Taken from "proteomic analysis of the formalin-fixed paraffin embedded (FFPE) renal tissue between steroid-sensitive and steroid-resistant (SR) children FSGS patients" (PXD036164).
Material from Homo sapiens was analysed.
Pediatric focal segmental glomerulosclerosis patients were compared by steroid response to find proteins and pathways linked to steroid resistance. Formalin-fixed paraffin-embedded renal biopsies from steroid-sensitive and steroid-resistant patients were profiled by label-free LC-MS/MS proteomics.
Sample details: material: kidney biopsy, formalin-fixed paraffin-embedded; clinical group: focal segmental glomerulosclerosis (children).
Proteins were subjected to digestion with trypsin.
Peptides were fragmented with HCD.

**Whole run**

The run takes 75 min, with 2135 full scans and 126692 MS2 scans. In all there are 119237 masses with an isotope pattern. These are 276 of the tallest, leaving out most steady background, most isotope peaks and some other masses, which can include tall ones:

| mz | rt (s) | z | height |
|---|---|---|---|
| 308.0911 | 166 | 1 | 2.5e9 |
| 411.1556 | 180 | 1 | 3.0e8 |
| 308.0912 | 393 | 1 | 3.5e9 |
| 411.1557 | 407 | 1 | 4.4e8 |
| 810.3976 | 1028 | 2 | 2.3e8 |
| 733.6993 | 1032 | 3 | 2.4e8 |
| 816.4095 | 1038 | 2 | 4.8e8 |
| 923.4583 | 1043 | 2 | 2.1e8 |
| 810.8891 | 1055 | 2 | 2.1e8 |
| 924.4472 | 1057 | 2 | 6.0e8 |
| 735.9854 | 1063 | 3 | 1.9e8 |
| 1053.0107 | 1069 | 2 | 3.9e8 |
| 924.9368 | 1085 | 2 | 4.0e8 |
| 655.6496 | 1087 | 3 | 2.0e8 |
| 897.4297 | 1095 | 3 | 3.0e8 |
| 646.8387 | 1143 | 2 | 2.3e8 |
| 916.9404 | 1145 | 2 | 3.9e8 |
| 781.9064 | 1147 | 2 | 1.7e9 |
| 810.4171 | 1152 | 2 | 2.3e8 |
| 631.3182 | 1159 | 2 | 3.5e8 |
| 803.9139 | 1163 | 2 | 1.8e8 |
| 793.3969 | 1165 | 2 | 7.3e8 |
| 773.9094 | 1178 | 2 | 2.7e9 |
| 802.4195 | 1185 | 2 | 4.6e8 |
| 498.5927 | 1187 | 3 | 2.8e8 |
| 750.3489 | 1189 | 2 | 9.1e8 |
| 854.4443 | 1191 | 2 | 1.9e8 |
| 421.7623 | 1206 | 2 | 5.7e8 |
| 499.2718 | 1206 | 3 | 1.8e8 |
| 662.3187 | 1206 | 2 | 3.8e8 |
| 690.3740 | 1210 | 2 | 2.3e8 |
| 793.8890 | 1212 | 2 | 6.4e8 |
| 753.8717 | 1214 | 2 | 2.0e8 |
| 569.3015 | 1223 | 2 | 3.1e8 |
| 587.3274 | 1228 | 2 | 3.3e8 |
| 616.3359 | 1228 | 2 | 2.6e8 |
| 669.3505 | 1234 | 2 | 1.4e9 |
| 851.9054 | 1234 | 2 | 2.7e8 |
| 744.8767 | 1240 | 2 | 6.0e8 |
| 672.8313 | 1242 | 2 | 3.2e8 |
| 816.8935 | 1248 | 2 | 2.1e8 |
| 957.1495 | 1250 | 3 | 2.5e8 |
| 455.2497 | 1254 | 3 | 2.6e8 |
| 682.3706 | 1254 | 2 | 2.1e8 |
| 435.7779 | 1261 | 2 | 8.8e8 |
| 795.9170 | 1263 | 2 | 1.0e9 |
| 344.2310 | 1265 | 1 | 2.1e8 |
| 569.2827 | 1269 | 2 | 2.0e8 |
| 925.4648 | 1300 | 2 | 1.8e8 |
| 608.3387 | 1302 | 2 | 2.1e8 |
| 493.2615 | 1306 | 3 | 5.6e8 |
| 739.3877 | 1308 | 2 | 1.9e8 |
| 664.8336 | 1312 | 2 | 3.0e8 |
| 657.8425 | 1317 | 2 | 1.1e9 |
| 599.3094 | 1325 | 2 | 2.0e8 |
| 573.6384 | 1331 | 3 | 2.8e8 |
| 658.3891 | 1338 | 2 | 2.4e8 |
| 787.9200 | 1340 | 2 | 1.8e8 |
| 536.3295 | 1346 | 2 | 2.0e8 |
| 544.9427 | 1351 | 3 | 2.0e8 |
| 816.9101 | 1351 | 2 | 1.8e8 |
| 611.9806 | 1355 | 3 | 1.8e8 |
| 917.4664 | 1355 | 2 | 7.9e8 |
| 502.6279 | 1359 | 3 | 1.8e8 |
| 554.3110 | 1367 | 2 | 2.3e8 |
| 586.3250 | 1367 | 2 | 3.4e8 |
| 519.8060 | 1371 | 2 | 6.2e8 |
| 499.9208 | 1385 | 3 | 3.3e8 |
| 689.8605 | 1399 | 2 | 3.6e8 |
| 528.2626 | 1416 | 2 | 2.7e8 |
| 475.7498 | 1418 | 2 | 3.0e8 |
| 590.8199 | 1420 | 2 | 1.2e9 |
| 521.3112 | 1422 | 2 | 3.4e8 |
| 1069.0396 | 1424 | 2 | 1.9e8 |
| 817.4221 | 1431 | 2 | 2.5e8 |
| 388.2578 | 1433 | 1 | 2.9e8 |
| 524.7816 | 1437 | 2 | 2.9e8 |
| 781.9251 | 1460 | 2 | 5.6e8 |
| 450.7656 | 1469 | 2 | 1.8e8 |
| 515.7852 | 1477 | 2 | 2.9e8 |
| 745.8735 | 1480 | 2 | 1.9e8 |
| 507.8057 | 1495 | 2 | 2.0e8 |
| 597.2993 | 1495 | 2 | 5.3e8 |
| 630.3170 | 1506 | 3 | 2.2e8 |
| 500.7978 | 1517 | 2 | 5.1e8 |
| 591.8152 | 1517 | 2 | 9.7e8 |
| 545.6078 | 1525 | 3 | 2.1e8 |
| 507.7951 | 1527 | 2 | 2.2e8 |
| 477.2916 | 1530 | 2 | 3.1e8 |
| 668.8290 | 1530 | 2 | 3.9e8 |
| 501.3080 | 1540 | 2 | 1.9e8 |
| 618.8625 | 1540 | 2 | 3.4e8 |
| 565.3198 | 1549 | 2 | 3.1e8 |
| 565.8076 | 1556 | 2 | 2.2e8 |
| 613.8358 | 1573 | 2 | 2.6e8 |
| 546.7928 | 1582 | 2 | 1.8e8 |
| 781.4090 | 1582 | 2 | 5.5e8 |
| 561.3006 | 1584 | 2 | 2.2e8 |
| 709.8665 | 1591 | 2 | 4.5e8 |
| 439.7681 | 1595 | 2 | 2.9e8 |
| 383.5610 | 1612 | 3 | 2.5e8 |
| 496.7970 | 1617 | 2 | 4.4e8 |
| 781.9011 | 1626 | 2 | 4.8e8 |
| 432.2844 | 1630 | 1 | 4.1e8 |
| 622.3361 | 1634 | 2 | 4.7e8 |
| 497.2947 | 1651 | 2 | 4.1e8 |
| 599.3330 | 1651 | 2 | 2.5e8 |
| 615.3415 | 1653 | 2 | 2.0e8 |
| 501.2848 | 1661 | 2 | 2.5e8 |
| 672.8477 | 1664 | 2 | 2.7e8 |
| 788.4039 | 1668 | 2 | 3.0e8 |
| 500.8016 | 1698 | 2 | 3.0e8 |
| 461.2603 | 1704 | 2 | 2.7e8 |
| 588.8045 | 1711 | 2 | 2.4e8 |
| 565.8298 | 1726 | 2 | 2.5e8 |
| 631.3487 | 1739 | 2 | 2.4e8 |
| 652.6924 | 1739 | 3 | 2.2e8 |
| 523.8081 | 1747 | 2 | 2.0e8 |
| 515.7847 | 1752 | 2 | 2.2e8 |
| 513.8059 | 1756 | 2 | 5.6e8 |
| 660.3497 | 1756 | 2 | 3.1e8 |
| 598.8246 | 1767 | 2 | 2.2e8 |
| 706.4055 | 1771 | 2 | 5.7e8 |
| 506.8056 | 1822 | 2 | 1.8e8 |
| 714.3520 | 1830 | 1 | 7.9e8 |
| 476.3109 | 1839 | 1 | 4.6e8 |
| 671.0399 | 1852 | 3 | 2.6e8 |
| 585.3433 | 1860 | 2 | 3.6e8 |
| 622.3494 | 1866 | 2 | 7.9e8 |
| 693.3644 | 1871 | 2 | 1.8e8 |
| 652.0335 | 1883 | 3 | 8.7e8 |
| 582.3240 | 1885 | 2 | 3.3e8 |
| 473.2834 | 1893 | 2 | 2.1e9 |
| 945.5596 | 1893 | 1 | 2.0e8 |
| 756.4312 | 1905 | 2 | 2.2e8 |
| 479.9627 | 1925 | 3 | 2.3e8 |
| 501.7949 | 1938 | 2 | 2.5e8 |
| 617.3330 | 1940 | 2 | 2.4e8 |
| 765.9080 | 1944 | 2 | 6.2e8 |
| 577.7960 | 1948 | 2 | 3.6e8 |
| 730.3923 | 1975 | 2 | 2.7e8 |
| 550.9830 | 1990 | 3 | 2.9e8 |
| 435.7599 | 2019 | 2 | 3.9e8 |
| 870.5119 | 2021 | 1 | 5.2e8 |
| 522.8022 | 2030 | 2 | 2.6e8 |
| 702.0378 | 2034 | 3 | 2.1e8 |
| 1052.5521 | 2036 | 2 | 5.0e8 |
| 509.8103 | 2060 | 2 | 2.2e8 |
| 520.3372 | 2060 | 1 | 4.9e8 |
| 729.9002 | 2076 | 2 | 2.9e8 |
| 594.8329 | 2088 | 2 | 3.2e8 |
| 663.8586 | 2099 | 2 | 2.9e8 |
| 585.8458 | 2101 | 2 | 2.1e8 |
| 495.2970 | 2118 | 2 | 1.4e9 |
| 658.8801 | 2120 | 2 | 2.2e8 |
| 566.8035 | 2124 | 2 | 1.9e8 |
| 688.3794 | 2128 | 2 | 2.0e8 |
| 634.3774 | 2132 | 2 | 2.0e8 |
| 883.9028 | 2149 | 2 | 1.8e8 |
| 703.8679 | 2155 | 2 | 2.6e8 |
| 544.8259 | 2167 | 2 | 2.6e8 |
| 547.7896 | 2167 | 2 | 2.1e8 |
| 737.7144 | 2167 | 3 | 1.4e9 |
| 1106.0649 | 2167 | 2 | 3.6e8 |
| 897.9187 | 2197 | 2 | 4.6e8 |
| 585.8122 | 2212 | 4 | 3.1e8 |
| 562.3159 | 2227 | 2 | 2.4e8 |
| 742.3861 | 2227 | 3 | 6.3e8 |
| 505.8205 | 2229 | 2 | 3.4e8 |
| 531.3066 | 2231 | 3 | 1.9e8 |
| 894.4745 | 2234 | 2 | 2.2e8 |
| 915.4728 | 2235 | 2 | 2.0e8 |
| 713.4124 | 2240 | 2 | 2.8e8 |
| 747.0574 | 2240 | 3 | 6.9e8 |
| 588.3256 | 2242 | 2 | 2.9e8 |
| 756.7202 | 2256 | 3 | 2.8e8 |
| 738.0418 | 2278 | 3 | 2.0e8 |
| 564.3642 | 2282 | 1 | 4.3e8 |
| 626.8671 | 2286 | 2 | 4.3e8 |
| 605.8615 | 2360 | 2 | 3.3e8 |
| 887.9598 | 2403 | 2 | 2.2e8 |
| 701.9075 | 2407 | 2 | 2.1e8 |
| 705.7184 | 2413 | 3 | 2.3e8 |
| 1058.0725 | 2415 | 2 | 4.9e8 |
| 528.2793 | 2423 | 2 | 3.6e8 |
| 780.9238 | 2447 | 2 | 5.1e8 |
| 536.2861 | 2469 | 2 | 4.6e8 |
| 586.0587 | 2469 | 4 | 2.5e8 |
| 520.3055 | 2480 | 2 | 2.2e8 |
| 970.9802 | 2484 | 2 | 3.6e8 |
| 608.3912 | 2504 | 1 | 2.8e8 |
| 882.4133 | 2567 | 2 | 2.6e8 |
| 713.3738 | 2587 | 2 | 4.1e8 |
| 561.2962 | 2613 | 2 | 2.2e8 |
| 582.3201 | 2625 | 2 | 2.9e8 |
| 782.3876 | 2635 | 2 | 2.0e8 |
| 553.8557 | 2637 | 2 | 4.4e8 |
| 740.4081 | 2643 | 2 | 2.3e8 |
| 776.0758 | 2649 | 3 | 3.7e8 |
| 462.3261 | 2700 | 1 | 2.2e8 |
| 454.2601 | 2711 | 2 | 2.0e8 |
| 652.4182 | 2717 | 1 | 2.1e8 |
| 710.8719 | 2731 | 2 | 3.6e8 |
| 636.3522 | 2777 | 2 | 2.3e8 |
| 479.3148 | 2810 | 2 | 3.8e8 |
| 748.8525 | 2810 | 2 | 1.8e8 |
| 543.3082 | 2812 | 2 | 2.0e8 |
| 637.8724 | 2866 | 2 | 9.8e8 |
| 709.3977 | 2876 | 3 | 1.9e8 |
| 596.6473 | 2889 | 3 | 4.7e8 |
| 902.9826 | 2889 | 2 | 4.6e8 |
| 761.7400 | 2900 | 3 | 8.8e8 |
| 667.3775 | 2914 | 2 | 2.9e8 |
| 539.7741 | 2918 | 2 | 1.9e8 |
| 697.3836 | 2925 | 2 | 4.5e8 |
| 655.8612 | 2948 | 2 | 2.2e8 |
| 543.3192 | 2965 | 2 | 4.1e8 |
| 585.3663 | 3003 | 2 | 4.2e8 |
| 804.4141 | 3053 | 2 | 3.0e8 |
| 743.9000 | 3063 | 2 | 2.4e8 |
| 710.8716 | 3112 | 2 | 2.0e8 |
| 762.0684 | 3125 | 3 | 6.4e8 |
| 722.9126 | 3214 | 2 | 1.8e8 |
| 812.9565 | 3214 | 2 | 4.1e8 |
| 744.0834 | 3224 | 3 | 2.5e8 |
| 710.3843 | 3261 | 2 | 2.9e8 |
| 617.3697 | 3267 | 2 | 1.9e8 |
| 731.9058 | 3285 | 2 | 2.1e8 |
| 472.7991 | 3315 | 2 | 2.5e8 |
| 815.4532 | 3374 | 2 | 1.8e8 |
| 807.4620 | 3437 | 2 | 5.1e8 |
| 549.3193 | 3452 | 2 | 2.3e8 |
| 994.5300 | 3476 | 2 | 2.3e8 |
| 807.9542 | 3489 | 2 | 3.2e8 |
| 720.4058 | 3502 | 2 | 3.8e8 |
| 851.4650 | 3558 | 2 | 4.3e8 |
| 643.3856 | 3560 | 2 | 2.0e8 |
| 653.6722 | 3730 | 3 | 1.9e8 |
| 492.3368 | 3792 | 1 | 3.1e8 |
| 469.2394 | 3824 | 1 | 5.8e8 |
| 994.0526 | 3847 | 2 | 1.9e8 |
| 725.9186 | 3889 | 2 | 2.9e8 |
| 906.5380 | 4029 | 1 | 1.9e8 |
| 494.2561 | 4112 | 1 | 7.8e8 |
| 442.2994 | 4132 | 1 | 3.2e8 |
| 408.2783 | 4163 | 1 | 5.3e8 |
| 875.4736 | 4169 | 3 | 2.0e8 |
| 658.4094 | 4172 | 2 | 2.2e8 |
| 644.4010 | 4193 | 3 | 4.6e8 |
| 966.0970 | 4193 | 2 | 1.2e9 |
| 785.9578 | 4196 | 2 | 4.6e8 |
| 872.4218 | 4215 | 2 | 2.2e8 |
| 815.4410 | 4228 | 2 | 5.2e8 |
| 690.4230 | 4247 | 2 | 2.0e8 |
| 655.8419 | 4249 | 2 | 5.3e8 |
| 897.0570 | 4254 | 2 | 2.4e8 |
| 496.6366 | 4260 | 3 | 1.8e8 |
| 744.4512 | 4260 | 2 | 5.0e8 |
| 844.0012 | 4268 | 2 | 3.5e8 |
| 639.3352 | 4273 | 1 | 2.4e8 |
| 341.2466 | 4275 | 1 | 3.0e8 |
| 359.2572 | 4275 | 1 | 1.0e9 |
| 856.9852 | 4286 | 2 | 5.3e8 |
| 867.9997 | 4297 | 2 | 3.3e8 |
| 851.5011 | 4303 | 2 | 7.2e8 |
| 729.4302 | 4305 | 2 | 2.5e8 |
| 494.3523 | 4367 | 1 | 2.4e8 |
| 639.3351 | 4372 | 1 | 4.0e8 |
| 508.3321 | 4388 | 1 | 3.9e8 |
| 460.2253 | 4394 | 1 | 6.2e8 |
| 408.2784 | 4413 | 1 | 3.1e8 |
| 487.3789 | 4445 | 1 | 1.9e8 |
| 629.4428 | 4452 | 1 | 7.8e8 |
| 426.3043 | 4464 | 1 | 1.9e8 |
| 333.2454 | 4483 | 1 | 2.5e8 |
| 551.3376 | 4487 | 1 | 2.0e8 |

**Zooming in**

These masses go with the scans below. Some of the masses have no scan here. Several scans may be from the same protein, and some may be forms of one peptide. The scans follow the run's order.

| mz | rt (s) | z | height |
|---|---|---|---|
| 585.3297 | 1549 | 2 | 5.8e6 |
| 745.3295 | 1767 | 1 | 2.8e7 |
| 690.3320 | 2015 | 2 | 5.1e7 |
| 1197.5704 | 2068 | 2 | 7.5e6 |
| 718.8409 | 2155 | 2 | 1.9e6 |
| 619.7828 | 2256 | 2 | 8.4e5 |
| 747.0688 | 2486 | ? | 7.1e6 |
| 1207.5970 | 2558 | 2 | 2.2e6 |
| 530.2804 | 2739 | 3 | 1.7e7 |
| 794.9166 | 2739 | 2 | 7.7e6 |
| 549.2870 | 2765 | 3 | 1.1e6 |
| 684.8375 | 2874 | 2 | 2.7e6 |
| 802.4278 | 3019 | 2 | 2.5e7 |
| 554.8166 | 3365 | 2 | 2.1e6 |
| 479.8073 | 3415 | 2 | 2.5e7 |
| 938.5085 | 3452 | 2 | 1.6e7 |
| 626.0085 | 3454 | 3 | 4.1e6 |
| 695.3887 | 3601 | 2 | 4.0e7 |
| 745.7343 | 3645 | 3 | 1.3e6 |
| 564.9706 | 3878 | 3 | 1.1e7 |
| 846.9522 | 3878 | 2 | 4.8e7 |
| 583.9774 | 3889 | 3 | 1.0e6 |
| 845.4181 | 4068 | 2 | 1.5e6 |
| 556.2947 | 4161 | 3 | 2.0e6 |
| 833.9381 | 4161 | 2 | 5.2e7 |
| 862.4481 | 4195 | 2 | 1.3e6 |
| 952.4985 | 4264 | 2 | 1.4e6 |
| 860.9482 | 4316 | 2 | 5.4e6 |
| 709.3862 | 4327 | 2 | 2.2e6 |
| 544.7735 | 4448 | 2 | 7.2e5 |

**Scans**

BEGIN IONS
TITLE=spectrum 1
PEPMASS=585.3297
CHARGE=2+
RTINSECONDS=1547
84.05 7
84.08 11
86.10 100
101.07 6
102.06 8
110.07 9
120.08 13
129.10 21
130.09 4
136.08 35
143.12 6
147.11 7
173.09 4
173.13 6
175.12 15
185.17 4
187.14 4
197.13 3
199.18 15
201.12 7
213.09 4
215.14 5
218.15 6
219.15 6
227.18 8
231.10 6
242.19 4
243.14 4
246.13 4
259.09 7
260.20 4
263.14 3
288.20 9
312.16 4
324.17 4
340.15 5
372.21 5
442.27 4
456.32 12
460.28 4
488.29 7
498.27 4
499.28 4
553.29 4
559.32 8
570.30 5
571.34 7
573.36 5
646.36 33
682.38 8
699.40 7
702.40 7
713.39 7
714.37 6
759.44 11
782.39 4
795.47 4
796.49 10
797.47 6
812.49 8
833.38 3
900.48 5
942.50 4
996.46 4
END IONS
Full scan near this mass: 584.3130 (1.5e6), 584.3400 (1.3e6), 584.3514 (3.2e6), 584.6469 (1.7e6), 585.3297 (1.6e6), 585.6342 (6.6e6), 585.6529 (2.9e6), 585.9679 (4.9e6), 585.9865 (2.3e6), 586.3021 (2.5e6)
Interpreted peaks: y1 (147.11), y2 (260.20), y4 (456.32), y5 (571.34), y6 (699.40), y7 (812.49), b2 (259.09), y1-18 (129.10), y1-17 (130.09), y2-18 (242.19), y6-17 (682.38), y7-17 (795.47), b3-18 (340.15), a1 (102.06), a2 (231.10), DPV internal (312.16), immonium E-18 (84.05), immonium K-17 (84.08), immonium L/I (86.10), immonium Q (101.07)
Peptide: EEVLQDPVLK
Conf.: near certain

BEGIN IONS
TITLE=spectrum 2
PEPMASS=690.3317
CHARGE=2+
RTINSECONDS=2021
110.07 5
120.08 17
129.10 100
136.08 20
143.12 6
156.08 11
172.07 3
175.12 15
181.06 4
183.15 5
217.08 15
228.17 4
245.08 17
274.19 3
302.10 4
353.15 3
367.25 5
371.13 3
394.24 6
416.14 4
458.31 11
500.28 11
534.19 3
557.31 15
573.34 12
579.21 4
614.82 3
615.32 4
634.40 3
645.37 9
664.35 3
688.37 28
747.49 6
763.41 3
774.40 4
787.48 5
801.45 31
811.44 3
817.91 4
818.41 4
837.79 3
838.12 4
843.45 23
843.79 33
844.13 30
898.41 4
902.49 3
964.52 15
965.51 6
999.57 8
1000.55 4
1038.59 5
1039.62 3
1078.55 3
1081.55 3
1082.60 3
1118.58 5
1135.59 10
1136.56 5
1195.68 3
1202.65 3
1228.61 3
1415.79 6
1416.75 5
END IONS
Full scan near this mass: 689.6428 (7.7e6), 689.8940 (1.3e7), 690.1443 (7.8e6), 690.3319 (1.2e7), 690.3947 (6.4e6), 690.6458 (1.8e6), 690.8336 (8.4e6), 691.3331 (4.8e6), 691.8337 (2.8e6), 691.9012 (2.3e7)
Interpreted peaks: y1 (175.12), y2 (274.19), y4 (458.31), y5 (573.34), y6 (688.37), y7 (801.45), y8 (964.52), y9 (1078.55), y10 (1135.59), b2 (245.08), b3 (302.10), b4 (416.14), b5 (579.21), a2 (217.08), immonium Y (136.08)
Peptide: DEGNYLDDALVR
Conf.: near certain

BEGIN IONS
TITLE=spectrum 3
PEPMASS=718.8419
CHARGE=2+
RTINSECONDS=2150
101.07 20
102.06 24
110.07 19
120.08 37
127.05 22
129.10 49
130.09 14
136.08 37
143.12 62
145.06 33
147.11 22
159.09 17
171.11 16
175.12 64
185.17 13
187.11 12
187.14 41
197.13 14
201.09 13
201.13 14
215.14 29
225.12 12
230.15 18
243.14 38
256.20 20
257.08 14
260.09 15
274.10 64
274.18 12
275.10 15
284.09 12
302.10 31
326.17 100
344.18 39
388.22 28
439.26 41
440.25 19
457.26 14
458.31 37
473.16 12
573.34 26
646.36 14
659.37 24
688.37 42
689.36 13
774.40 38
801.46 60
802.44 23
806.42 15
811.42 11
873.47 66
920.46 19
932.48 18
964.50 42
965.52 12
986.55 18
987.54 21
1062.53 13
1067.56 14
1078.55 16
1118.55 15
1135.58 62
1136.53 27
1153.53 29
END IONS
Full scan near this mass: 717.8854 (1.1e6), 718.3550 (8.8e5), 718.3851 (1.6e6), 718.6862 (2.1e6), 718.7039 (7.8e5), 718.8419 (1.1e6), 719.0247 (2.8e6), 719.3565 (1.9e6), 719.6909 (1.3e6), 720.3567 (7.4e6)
Interpreted peaks: y1 (175.12), y4 (458.31), y5 (573.34), y6 (688.37), y7 (801.46), y8 (964.50), y9 (1078.55), y10 (1135.58), b2 (302.10), b4 (473.16), y10-17 (1118.55), b2-18 (284.09), a1 (145.06), a2 (274.10), immonium E (102.06), immonium Y (136.08)
Peptide: (cam)-DEGNYLDDALVR
Conf.: toss-up
Competing matches: DE(cam)GNYLDDALVR (long shot); D(cam)EGNYLDDALVR (long shot)
Localization is not certain.

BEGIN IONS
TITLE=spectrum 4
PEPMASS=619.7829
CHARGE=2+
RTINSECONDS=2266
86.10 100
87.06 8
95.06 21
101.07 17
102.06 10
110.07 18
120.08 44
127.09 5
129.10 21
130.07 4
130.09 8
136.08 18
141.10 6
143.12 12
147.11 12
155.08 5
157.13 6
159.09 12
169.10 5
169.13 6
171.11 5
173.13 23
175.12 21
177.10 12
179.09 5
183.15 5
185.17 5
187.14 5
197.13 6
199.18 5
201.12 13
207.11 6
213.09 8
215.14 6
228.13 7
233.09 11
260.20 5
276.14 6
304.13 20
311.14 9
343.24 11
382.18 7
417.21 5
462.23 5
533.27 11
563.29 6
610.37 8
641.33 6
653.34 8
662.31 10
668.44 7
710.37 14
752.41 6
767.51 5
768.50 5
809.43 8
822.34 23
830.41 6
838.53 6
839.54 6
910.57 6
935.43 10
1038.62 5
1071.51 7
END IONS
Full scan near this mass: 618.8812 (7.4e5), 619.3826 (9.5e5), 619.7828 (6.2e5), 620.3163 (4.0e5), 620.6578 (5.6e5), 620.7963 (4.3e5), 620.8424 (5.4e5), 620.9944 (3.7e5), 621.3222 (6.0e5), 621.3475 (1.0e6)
Interpreted peaks: y1 (175.12), y4 (462.23), y5 (533.27), y6 (662.31), y7 (822.34), y8 (935.43), b2 (233.09), b3 (304.13), a3 (276.14), immonium L/I (86.10), immonium E (102.06), immonium F (120.08)
Peptide: (fo)-FGALC(cam)EAETGR
Conf.: very likely

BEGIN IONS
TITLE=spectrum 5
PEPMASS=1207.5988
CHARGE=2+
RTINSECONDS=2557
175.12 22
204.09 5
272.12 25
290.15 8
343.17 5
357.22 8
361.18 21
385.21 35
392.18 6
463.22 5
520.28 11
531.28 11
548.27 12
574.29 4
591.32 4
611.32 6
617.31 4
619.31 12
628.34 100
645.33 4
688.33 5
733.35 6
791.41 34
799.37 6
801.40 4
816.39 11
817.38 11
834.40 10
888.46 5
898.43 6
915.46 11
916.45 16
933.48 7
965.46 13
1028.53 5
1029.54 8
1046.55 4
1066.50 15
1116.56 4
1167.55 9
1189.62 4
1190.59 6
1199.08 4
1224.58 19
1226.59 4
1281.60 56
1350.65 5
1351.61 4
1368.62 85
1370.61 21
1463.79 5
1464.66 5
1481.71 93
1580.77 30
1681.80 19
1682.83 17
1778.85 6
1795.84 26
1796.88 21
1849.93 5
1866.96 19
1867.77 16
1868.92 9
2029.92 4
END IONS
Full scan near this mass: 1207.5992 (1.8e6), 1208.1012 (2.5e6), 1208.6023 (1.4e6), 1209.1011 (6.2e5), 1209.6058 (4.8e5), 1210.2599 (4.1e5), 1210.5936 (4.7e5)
Interpreted peaks: no ion series assigned
Peptide: unidentified

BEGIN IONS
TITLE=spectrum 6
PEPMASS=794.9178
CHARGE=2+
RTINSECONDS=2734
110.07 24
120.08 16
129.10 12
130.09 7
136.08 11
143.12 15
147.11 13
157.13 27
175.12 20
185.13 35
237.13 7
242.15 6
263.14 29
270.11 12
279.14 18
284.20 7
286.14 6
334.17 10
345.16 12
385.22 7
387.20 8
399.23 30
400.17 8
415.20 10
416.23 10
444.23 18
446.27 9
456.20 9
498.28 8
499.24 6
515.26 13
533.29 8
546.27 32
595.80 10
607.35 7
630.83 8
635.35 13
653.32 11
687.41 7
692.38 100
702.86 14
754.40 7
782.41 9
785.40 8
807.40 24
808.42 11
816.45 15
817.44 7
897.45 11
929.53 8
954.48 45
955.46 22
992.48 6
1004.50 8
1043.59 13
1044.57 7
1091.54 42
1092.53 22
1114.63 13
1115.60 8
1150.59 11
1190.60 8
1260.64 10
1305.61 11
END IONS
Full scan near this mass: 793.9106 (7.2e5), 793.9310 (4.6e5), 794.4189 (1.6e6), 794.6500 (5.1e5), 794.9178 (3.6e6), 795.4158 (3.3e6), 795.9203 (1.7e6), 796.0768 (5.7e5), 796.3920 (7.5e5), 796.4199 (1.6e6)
Interpreted peaks: y1 (175.12), y6 (692.38), y7 (807.40), y8 (954.48), y9 (1091.54), y9(2+) (546.27), y10 (1190.60), y10(2+) (595.80), y11 (1305.61), y11(2+) (653.32), y12(2+) (702.86), b2 (185.13), b3 (284.20), b4 (399.23), b6 (635.35), b7 (782.41), b8 (897.45), a2 (157.13), VH internal (237.13), HFD internal (400.17), immonium H (110.07), immonium F (120.08)
Peptide: AIVDVHFDPTTAFR
Conf.: near certain

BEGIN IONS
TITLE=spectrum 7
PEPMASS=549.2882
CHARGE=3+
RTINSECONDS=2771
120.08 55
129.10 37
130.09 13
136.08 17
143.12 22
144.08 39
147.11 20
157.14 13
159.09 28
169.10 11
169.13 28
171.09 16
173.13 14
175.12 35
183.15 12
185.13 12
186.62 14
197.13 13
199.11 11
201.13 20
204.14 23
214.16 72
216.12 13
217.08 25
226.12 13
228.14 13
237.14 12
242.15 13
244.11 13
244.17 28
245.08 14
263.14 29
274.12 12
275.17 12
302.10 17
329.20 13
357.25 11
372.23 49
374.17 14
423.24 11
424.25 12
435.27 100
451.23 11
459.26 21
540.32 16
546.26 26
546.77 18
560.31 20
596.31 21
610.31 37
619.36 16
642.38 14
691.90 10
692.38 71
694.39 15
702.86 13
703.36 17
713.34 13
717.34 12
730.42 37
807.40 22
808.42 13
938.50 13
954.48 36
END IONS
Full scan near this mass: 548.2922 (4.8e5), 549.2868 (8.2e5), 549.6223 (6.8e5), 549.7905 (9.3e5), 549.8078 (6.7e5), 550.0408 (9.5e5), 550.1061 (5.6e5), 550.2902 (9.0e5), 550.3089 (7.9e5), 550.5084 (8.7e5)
Interpreted peaks: y1 (175.12), y7 (807.40), y9(2+) (546.26), y12(2+) (702.86), b2 (242.15), b6 (692.38), b8 (954.48), a2 (214.16), VDVH internal (451.23), immonium F (120.08), y12(2+) iso1 (703.36)
Peptide: (cam)-AIVDVHFDPTTAFR
Conf.: long shot

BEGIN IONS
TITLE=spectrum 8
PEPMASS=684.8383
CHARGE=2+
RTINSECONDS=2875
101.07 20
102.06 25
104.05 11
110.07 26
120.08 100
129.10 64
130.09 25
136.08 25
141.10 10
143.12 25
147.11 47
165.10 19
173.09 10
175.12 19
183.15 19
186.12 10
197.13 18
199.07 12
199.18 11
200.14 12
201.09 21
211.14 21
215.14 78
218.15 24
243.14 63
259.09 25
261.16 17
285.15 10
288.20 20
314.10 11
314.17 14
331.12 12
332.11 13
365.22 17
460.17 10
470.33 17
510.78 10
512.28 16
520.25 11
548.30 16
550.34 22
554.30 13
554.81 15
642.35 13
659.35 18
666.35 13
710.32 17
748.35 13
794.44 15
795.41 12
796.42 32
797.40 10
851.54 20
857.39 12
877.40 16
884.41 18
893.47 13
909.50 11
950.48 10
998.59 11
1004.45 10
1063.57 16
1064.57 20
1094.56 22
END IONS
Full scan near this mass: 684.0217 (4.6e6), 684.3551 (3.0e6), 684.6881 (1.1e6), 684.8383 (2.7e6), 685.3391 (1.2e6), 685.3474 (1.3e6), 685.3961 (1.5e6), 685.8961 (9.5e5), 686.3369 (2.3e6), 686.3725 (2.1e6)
Interpreted peaks: y1 (147.11), y2 (218.15), y3 (365.22), y4 (512.28), y5 (659.35), y6 (796.42), y7 (909.50), b3 (332.11), b4 (460.17), b6 (710.32), b7 (857.39), b8 (1004.45), y1-18 (129.10), y1-17 (130.09), y2-18 (200.14), y8-17(2+) (510.78), b2-18 (199.07), b3-18 (314.10), a1 (102.06), immonium Q (101.07), immonium H (110.07), immonium F (120.08)
Peptide: (fo)-TSDQIHFFFAK
Conf.: very likely

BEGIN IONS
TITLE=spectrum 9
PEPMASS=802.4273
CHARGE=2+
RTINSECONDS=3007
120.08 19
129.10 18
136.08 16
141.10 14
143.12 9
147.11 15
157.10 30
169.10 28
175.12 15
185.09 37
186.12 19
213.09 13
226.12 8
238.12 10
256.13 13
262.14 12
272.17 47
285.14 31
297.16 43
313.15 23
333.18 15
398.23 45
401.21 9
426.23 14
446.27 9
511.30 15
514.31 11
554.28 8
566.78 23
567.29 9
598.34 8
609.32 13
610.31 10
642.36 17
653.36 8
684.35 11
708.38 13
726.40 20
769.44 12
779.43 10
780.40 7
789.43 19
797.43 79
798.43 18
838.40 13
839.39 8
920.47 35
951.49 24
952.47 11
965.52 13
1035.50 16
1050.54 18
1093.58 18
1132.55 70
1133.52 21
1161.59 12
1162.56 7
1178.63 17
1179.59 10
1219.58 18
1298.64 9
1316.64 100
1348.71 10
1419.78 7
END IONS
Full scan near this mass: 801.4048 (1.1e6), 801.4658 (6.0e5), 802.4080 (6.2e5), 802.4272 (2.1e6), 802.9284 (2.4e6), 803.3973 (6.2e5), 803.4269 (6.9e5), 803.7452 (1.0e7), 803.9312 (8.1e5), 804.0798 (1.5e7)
Interpreted peaks: y1 (147.11), y2 (262.14), y3 (333.18), y4 (446.27), y5 (609.32), y7 (838.40), y8 (951.49), y9 (1050.54), y10 (1178.63), y12 (1348.71), y13 (1419.78), b2 (185.09), b3 (256.13), b4 (313.15), b5 (426.23), b6 (554.28), b7 (653.36), y1-18 (129.10), y10-17 (1161.59), b3-18 (238.12), a2 (157.10), PAG internal (226.12), immonium Y (136.08)
Peptide: SPAGLQVLNDYLADK
Conf.: near certain

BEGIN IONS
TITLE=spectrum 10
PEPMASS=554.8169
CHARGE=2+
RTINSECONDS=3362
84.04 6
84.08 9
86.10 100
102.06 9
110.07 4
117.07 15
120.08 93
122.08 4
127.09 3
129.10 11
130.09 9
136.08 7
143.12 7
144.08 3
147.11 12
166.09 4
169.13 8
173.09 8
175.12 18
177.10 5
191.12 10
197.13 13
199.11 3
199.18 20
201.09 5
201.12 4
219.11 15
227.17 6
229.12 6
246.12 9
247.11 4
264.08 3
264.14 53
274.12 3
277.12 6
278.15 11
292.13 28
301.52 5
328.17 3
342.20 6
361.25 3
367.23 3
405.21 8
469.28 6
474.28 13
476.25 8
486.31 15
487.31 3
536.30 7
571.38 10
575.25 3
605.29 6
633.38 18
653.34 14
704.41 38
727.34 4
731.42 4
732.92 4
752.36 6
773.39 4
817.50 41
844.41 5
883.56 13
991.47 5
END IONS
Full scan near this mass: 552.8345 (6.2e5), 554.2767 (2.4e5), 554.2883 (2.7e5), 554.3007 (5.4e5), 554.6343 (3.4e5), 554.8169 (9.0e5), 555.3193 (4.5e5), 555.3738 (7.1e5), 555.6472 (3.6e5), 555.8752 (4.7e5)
Interpreted peaks: y1 (175.12), y4 (486.31), y5 (633.38), y6 (704.41), y7 (817.50), b2 (292.13), b3 (405.21), b4 (476.25), y4-17 (469.28), y8-17(2+) (474.28), b2-18 (274.12), a1 (117.07), a2 (264.14), AF-28 internal (191.12), PT internal (199.11), AF internal (219.11), immonium L/I (86.10), immonium F (120.08)
Peptide: (cam)-SFLAFPTLR
Conf.: likely

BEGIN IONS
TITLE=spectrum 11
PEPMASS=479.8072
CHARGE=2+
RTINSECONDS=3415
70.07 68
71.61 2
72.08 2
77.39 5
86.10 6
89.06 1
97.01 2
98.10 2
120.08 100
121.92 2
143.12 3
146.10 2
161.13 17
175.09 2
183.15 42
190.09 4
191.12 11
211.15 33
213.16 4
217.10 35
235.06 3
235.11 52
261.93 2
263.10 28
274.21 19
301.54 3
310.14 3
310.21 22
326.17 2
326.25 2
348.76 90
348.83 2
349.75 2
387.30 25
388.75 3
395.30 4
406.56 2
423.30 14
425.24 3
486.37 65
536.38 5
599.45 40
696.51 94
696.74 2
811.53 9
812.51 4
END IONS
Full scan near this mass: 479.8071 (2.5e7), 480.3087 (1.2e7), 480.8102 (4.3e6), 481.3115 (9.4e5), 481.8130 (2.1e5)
Interpreted peaks: no ion series assigned
Peptide: unknown

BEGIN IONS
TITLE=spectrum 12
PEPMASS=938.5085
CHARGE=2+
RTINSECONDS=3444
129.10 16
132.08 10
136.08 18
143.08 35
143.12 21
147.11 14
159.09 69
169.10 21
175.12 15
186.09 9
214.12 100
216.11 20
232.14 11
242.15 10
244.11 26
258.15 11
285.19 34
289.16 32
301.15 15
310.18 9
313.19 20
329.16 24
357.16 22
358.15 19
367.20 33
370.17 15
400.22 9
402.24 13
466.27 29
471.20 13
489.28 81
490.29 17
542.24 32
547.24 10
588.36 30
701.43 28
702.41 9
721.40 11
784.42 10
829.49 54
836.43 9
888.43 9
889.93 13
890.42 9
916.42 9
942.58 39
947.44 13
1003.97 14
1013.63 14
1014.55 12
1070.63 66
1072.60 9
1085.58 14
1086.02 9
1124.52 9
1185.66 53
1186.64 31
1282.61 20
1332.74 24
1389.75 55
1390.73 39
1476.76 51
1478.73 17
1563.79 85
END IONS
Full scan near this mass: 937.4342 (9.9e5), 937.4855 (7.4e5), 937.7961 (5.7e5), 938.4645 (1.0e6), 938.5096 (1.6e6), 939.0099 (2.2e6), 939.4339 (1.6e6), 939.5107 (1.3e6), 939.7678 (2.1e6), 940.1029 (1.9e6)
Interpreted peaks: y1 (175.12), y2 (232.14), y3 (289.16), y4 (402.24), y5 (489.28), y6 (588.36), y7 (701.43), y8 (829.49), y9 (942.58), y10 (1013.63), y11 (1070.63), y12 (1185.66), y13 (1332.74), y14 (1389.75), y15 (1476.76), b2 (143.08), b3 (214.12), b4 (313.19), b5 (400.22), b11-18 (916.42), a4 (285.19), IQ internal (242.15), AVS internal (258.15)
Peptide: AAAVSSGFDGAIQLVSLGGR
Conf.: near certain

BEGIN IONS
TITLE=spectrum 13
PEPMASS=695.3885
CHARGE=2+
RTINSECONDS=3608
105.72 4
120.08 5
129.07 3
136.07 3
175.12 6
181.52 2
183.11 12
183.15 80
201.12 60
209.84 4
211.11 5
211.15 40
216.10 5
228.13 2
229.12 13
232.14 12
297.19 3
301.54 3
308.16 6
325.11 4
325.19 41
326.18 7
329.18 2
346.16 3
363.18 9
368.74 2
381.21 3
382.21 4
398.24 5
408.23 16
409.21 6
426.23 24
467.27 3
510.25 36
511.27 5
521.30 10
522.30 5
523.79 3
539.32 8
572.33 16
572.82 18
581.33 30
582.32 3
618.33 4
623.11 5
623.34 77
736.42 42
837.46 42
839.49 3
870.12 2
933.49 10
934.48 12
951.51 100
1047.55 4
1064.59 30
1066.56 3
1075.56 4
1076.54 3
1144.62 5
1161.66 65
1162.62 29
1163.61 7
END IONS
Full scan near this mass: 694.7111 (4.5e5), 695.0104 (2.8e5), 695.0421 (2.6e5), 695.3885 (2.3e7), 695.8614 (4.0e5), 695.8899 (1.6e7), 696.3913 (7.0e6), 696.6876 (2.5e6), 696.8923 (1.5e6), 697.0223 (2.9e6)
Interpreted peaks: y1 (175.12), y2 (232.14), y3 (363.18), y4 (510.25), y5 (623.34), y6 (736.42), y7 (837.46), y8 (951.51), y9 (1064.59), y10 (1161.66), y10(2+) (581.33), b2 (229.12), y3-17 (346.16), y8-18 (933.49), y8-17 (934.48), y9-17 (1047.55), y9-18(2+) (523.79), y10-17 (1144.62), y10-18(2+) (572.33), y10-17(2+) (572.82), b2-18 (211.11), b3-18 (308.16), a2 (201.12), PL-28 internal (183.15), PL internal (211.15), NT internal (216.10), LN internal (228.13), PLN internal (325.19), LNT internal (329.18), PLNT internal (426.23), PLNTI internal (539.32), immonium F (120.08)
Peptide: EVPLNTIIFMGR
Conf.: near certain

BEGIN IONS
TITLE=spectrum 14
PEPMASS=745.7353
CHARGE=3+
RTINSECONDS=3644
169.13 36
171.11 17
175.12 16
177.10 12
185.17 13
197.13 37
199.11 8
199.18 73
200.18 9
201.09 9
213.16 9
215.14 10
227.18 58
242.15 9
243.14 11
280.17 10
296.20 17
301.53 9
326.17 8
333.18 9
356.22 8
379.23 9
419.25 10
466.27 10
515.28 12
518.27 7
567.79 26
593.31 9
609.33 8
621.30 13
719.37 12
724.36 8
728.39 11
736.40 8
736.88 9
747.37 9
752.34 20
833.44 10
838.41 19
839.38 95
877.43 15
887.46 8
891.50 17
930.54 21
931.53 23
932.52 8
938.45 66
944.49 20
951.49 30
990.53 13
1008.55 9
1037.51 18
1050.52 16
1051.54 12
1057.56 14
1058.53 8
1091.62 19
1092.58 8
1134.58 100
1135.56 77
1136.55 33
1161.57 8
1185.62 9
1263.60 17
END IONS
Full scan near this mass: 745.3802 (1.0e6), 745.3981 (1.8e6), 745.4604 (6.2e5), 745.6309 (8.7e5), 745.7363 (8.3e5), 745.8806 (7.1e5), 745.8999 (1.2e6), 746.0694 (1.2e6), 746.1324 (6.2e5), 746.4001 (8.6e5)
Interpreted peaks: no ion series assigned
Peptide: no confident match

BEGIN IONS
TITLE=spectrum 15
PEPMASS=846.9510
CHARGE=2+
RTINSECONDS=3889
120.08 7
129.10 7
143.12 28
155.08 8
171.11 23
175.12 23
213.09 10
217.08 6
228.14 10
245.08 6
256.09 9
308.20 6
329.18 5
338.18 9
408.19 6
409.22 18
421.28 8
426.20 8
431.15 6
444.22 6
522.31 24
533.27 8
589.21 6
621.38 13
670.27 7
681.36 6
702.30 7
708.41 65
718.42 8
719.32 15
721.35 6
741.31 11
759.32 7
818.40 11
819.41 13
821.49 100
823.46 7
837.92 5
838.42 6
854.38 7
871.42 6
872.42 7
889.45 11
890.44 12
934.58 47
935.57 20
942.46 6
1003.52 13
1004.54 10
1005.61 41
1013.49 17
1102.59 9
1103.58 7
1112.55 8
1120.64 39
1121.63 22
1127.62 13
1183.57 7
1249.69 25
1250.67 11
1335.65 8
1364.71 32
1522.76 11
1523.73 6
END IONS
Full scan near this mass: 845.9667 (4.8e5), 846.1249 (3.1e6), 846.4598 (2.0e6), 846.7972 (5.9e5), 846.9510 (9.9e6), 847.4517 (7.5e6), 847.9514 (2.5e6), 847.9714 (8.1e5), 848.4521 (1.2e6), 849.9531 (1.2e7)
Interpreted peaks: y1 (175.12), y2 (338.18), y3 (409.22), y4 (522.31), y5 (621.38), y6 (708.41), y7 (821.49), y8 (934.58), y9 (1005.61), y10 (1120.64), y11 (1249.69), y12 (1364.71), y14 (1522.76), b2 (171.11), b3 (228.14), b4 (329.18), b5 (444.22), b8 (759.32), b9 (872.42), b5-18 (426.20), b7-18 (670.27), b8-18 (741.31), b9-18 (854.38), a2 (143.12), prec-17(2+) (838.42), TD internal (217.08), DE internal (245.08)
Peptide: GLGTDEDAIISVLAYR
Conf.: near certain

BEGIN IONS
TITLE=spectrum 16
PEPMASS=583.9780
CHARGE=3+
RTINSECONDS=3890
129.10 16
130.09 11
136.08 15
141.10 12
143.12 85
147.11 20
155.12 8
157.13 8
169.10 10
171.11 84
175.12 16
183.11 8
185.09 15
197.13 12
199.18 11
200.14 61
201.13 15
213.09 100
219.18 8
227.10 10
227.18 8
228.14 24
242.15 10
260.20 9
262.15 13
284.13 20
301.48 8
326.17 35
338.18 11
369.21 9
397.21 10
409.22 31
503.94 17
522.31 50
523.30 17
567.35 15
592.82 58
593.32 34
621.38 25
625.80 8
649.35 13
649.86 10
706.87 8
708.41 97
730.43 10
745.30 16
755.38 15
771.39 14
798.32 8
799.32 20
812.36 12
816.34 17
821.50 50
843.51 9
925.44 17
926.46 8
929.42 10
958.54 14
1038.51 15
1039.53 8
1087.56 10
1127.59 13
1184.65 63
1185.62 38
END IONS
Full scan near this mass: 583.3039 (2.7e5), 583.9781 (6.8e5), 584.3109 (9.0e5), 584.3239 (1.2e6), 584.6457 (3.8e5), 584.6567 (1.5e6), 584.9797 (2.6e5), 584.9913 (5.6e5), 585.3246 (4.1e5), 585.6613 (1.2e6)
Interpreted peaks: y1 (175.12), y2 (338.18), y3 (409.22), y4 (522.31), y5 (621.38), y6 (708.41), y7 (821.50), b2 (171.11), b3 (228.14), b8 (816.34), b9 (929.42), a2 (143.12), a3 (200.14), IS-18 internal (183.11), II-28 internal (199.18), IS internal (201.13), II internal (227.18), immonium Y (136.08)
Peptide: GLGTDE(cam)DAIISVLAYR
Conf.: long shot
Competing matches: GLGTDED(cam)AIISVLAYR (long shot); GLGTD(cam)EDAIISVLAYR (long shot); (cam)-GLGTDEDAIISVLAYR (long shot)
Localization is not certain.

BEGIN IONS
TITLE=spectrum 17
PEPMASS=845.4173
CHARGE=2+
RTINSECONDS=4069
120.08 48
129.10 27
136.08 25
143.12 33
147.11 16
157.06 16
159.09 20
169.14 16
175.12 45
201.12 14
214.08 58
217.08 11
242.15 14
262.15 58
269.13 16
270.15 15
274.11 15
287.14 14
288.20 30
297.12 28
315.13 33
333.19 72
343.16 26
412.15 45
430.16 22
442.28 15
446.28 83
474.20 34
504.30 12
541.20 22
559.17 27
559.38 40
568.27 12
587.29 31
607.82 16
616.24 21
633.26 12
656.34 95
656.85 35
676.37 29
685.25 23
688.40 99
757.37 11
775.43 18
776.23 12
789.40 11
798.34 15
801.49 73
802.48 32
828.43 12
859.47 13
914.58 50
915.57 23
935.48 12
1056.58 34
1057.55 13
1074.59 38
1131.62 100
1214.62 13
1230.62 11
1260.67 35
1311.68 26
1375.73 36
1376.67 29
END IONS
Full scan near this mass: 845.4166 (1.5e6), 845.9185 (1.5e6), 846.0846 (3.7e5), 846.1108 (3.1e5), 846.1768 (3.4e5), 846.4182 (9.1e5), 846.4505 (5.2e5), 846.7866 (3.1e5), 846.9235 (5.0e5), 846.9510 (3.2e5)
Interpreted peaks: y1 (175.12), y2 (262.15), y3 (333.19), y4 (446.28), y6 (688.40), y7 (801.49), y8 (914.58), y9 (1074.59), y10 (1131.62), y11 (1260.67), b2 (157.06), b3 (214.08), b4 (315.13), b5 (430.16), y9-18 (1056.58), b4-18 (297.12), b5-18 (412.15), b6-18 (541.20), a4 (287.14), TD internal (217.08)
Peptide: (fo)-GAGTDEGC(cam)LIEILASR
Conf.: very likely

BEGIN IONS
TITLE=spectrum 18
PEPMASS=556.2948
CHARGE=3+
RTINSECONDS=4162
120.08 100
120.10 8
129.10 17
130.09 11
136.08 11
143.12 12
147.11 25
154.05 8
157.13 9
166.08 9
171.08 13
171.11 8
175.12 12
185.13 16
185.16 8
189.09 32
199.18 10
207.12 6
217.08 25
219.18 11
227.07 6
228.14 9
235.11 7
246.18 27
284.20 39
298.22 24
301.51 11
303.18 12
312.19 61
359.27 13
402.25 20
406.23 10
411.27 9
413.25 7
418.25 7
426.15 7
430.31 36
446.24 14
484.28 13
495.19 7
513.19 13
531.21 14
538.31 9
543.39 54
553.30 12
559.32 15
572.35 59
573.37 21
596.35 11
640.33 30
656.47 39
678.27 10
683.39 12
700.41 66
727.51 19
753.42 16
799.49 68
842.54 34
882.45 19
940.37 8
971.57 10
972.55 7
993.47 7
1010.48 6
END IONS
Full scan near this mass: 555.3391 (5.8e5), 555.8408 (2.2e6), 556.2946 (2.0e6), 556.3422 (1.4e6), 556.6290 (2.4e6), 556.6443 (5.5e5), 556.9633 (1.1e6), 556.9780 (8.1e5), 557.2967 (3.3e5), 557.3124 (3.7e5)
Interpreted peaks: y1 (147.11), y2 (246.18), y3 (359.27), y4 (430.31), y5 (543.39), y6 (656.47), y7 (727.51), y8 (842.54), y9 (971.57), b2 (217.08), b9 (940.37), y1-18 (129.10), y1-17 (130.09), y8-17(2+) (413.25), b6-18 (531.21), b7-18 (678.27), a2 (189.09), AIV internal (284.20), immonium F (120.08)
Peptide: SETSGSFEDALLAIVK
Conf.: near certain
Looks chimeric with: LGFAGLVQEISFGTTK [z=3] - b2 (171.11), b5 (446.24), b6 (559.32), y6 (640.33), y7 (753.42)

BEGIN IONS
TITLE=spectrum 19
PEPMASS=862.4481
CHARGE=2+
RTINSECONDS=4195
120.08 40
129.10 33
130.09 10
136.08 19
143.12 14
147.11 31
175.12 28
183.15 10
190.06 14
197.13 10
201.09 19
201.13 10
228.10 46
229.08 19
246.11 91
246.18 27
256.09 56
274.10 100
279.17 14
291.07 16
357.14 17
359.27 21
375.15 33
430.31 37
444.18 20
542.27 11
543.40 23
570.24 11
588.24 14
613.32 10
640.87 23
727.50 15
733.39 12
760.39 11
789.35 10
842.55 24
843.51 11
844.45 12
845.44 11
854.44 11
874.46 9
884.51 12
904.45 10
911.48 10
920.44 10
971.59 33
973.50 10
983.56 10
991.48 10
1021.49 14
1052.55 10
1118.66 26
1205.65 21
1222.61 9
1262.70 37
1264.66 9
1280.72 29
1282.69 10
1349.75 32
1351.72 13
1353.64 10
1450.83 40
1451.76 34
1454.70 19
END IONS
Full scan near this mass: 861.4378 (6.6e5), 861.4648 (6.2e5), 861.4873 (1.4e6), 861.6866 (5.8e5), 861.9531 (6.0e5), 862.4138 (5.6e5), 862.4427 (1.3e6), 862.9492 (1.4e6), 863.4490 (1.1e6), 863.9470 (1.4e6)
Relative to scan 18, this peptide measures about 57.02 Da heavier. Shared peaks include that scan's y1, y2, y3, y4, y7, y8 and y9. Shifted by that mass: that scan's b2 to 274.10.
Interpreted peaks: y1 (147.11), y2 (246.18), y3 (359.27), y4 (430.31), y7 (727.50), y8 (842.55), y9 (971.59), y10 (1118.66), y11 (1205.65), y12 (1262.70), y13 (1349.75), b2 (274.10), b3 (375.15), y1-18 (129.10), y1-17 (130.09), b2-18 (256.09), b3-18 (357.14), b4-18 (444.18), b6-18 (588.24), a2 (246.11), immonium F (120.08)
Peptide: (cam)-SETSGSFEDALLAIVK
Conf.: likely

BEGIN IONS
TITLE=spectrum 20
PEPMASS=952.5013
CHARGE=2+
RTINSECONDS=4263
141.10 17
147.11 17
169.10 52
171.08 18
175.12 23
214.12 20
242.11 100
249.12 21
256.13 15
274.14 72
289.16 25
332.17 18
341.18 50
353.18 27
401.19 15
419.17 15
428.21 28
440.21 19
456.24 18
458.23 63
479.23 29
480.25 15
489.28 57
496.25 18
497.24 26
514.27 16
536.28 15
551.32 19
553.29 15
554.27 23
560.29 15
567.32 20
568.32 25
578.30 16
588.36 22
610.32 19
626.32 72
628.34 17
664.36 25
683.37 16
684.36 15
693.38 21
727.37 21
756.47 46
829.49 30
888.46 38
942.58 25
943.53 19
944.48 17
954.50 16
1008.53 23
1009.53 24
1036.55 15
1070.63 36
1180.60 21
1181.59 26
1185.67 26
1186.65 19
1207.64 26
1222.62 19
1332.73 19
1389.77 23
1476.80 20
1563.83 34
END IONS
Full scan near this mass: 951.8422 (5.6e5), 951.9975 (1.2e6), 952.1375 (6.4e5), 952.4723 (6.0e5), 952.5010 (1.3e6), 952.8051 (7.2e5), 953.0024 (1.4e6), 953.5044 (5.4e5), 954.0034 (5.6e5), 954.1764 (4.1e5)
Relative to scan 12, the neutral mass is about 27.99 Da heavier. Recurring here: that scan's y5, y6, y8, y9, y11, y12, y13 and y14. Shifted by that mass: that scan's b3 to 242.11, b4 to 341.18, b5 to 428.21.
Interpreted peaks: y1 (175.12), y3 (289.16), y5 (489.28), y6 (588.36), y8 (829.49), y9 (942.58), y11 (1070.63), y12 (1185.67), y13 (1332.73), y14 (1389.77), y15 (1476.80), y16 (1563.83), b2 (171.08), b3 (242.11), b4 (341.18), b5 (428.21), b6-18 (497.24), b7-18 (554.27), a3 (214.12), VSS-18 internal (256.13), VSS internal (274.14)
Peptide: (fo)-AAAVSSGFDGAIQLVSLGGR
Conf.: very likely

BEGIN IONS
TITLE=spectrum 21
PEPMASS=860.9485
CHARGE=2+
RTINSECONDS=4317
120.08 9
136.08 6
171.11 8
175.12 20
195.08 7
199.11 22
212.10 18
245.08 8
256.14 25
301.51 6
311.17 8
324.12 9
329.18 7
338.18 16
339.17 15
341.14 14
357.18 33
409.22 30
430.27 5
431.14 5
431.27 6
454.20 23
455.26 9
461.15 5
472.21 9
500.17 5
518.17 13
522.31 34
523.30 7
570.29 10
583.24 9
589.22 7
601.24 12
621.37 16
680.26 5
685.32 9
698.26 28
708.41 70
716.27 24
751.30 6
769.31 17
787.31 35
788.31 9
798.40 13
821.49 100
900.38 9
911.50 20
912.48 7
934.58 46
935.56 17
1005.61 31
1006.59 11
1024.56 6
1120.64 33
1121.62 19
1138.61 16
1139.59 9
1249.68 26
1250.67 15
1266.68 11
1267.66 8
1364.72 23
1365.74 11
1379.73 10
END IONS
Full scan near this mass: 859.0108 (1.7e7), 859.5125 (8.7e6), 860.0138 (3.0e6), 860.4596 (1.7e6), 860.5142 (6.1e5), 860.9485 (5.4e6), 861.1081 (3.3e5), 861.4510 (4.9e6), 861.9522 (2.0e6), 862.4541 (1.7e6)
Relative to scan 15, this peptide measures about 27.99 Da heavier. Shared peaks include that scan's y5, y6, y7, y8, y9, y10, y11 and y12. Moved by the same mass: scan 15's b2 to 199.11, b4 to 357.18, b5 to 472.21, b8 to 787.31.
Interpreted peaks: y1 (175.12), y2 (338.18), y3 (409.22), y4 (522.31), y5 (621.37), y6 (708.41), y7 (821.49), y8 (934.58), y9 (1005.61), y10 (1120.64), y11 (1249.68), y12 (1364.72), b2 (199.11), b4 (357.18), b5 (472.21), b6 (601.24), b7 (716.27), b8 (787.31), b4-18 (339.17), b5-18 (454.20), b6-18 (583.24), b7-18 (698.26), b8-18 (769.31), a2 (171.11), a4 (329.18), DE internal (245.08), DEDA internal (431.14), immonium Y (136.08)
Peptide: (fo)-GLGTDEDAIISVLAYR
Conf.: very likely

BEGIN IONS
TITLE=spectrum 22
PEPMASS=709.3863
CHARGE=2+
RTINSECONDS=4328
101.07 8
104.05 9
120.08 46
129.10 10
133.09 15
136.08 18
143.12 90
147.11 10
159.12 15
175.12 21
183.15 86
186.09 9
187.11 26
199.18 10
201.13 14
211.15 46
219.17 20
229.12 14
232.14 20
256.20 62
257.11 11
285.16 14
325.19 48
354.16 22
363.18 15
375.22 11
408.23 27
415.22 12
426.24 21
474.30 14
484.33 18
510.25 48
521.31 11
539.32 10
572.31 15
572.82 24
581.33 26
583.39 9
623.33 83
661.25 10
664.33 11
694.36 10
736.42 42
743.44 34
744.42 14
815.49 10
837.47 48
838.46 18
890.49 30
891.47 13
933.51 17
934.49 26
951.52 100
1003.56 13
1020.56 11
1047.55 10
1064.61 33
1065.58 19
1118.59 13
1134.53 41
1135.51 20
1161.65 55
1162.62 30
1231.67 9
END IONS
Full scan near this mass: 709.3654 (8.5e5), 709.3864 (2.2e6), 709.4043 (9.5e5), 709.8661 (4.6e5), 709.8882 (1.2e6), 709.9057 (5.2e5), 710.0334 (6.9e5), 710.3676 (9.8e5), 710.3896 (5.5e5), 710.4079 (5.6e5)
Against scan 13, the neutral mass is about 28.00 Da heavier. The peaks in common include scan 13's y4, y5, y6, y7, y8, y9, y10 and y10(2+). Shifted by that mass: that scan's b2 to 257.11.
Interpreted peaks: y1 (175.12), y2 (232.14), y3 (363.18), y4 (510.25), y5 (623.33), y6 (736.42), y7 (837.47), y8 (951.52), y9 (1064.61), y10 (1161.65), y10(2+) (581.33), b2 (257.11), b3 (354.16), y8-18 (933.51), y8-17 (934.49), y10-17(2+) (572.82), b6-18 (664.33), b8-18 (890.49), b8-17 (891.47), a2 (229.12), PL-28 internal (183.15), PL internal (211.15), PLN internal (325.19), PLNT internal (426.24), immonium M (104.05), immonium F (120.08)
Peptide: (fo)-EVPLNTIIFMGR
Conf.: very likely

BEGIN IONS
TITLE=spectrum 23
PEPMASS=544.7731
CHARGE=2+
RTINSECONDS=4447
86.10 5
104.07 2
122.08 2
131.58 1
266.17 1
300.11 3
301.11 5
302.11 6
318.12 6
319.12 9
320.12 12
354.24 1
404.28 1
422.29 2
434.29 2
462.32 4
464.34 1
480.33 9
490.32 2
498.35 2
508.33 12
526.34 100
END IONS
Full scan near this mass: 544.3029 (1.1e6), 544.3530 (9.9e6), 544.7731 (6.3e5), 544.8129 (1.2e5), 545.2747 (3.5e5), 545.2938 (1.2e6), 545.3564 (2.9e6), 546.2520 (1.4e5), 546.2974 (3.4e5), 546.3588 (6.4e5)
Interpreted peaks: no ion series assigned
Peptide: no reliable match

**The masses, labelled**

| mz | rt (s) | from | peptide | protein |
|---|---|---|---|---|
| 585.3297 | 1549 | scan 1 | EEVLQDPVLK | DHRS1 |
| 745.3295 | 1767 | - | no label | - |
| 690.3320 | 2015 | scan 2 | DEGNYLDDALVR | ANXA4 |
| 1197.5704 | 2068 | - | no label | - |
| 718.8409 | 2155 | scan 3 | (cam)-DEGNYLDDALVR (only a guess) | ANXA4, if the peptide is right |
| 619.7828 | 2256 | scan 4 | (fo)-FGALC(cam)EAETGR | AGRN |
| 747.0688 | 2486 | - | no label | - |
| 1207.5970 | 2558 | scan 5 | no label | - |
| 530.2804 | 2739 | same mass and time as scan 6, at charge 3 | AIVDVHFDPTTAFR | AGRN |
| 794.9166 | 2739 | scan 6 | AIVDVHFDPTTAFR | AGRN |
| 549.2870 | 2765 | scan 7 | (cam)-AIVDVHFDPTTAFR (only a guess) | AGRN, if the peptide is right |
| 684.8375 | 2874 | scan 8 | (fo)-TSDQIHFFFAK | SERPINC1 |
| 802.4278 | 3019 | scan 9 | SPAGLQVLNDYLADK | EEF1B2 |
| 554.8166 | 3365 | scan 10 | (cam)-SFLAFPTLR (uncertain) | AGRN, if the peptide is right |
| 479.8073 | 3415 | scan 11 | no label | - |
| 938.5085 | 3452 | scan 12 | AAAVSSGFDGAIQLVSLGGR | AGRN |
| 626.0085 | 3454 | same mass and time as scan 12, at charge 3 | AAAVSSGFDGAIQLVSLGGR | AGRN |
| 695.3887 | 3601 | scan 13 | EVPLNTIIFMGR | SERPINC1 |
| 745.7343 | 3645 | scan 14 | no label | - |
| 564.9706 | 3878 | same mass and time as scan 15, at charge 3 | GLGTDEDAIISVLAYR | ANXA4 |
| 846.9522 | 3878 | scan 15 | GLGTDEDAIISVLAYR | ANXA4 |
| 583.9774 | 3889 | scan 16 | GLGTDE(cam)DAIISVLAYR (only a guess) | ANXA4, if the peptide is right |
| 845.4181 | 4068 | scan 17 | (fo)-GAGTDEGC(cam)LIEILASR | ANXA4 |
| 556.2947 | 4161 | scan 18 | SETSGSFEDALLAIVK | ANXA4 |
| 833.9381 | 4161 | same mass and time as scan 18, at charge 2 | SETSGSFEDALLAIVK | ANXA4 |
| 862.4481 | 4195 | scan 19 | (cam)-SETSGSFEDALLAIVK (uncertain) | ANXA4, if the peptide is right |
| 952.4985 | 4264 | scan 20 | (fo)-AAAVSSGFDGAIQLVSLGGR | AGRN |
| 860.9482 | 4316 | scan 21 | (fo)-GLGTDEDAIISVLAYR | ANXA4 |
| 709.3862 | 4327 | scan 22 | (fo)-EVPLNTIIFMGR | SERPINC1 |
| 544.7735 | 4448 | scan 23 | no label | - |

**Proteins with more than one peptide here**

- Scans 2, 15, 17, 18 and 21: 4 peptides of Annexin A4 (ANXA4, P09525). These scans cover residues 29-44, 101-116, 161-172 and 226-241 of its 319 residues. Scans 3, 16 and 19 may belong here too.
- Scans 4, 6, 12 and 20: 3 peptides of Agrin (AGRN, O00468). These scans cover residues 542-552, 1202-1215 and 1781-1800 of its 2068 residues. Scans 7 and 10 may belong here too.
- Scans 8, 13 and 22: 2 peptides of Antithrombin-III (SERPINC1, P01008). These scans cover residues 147-157 and 446-457 of its 464 residues.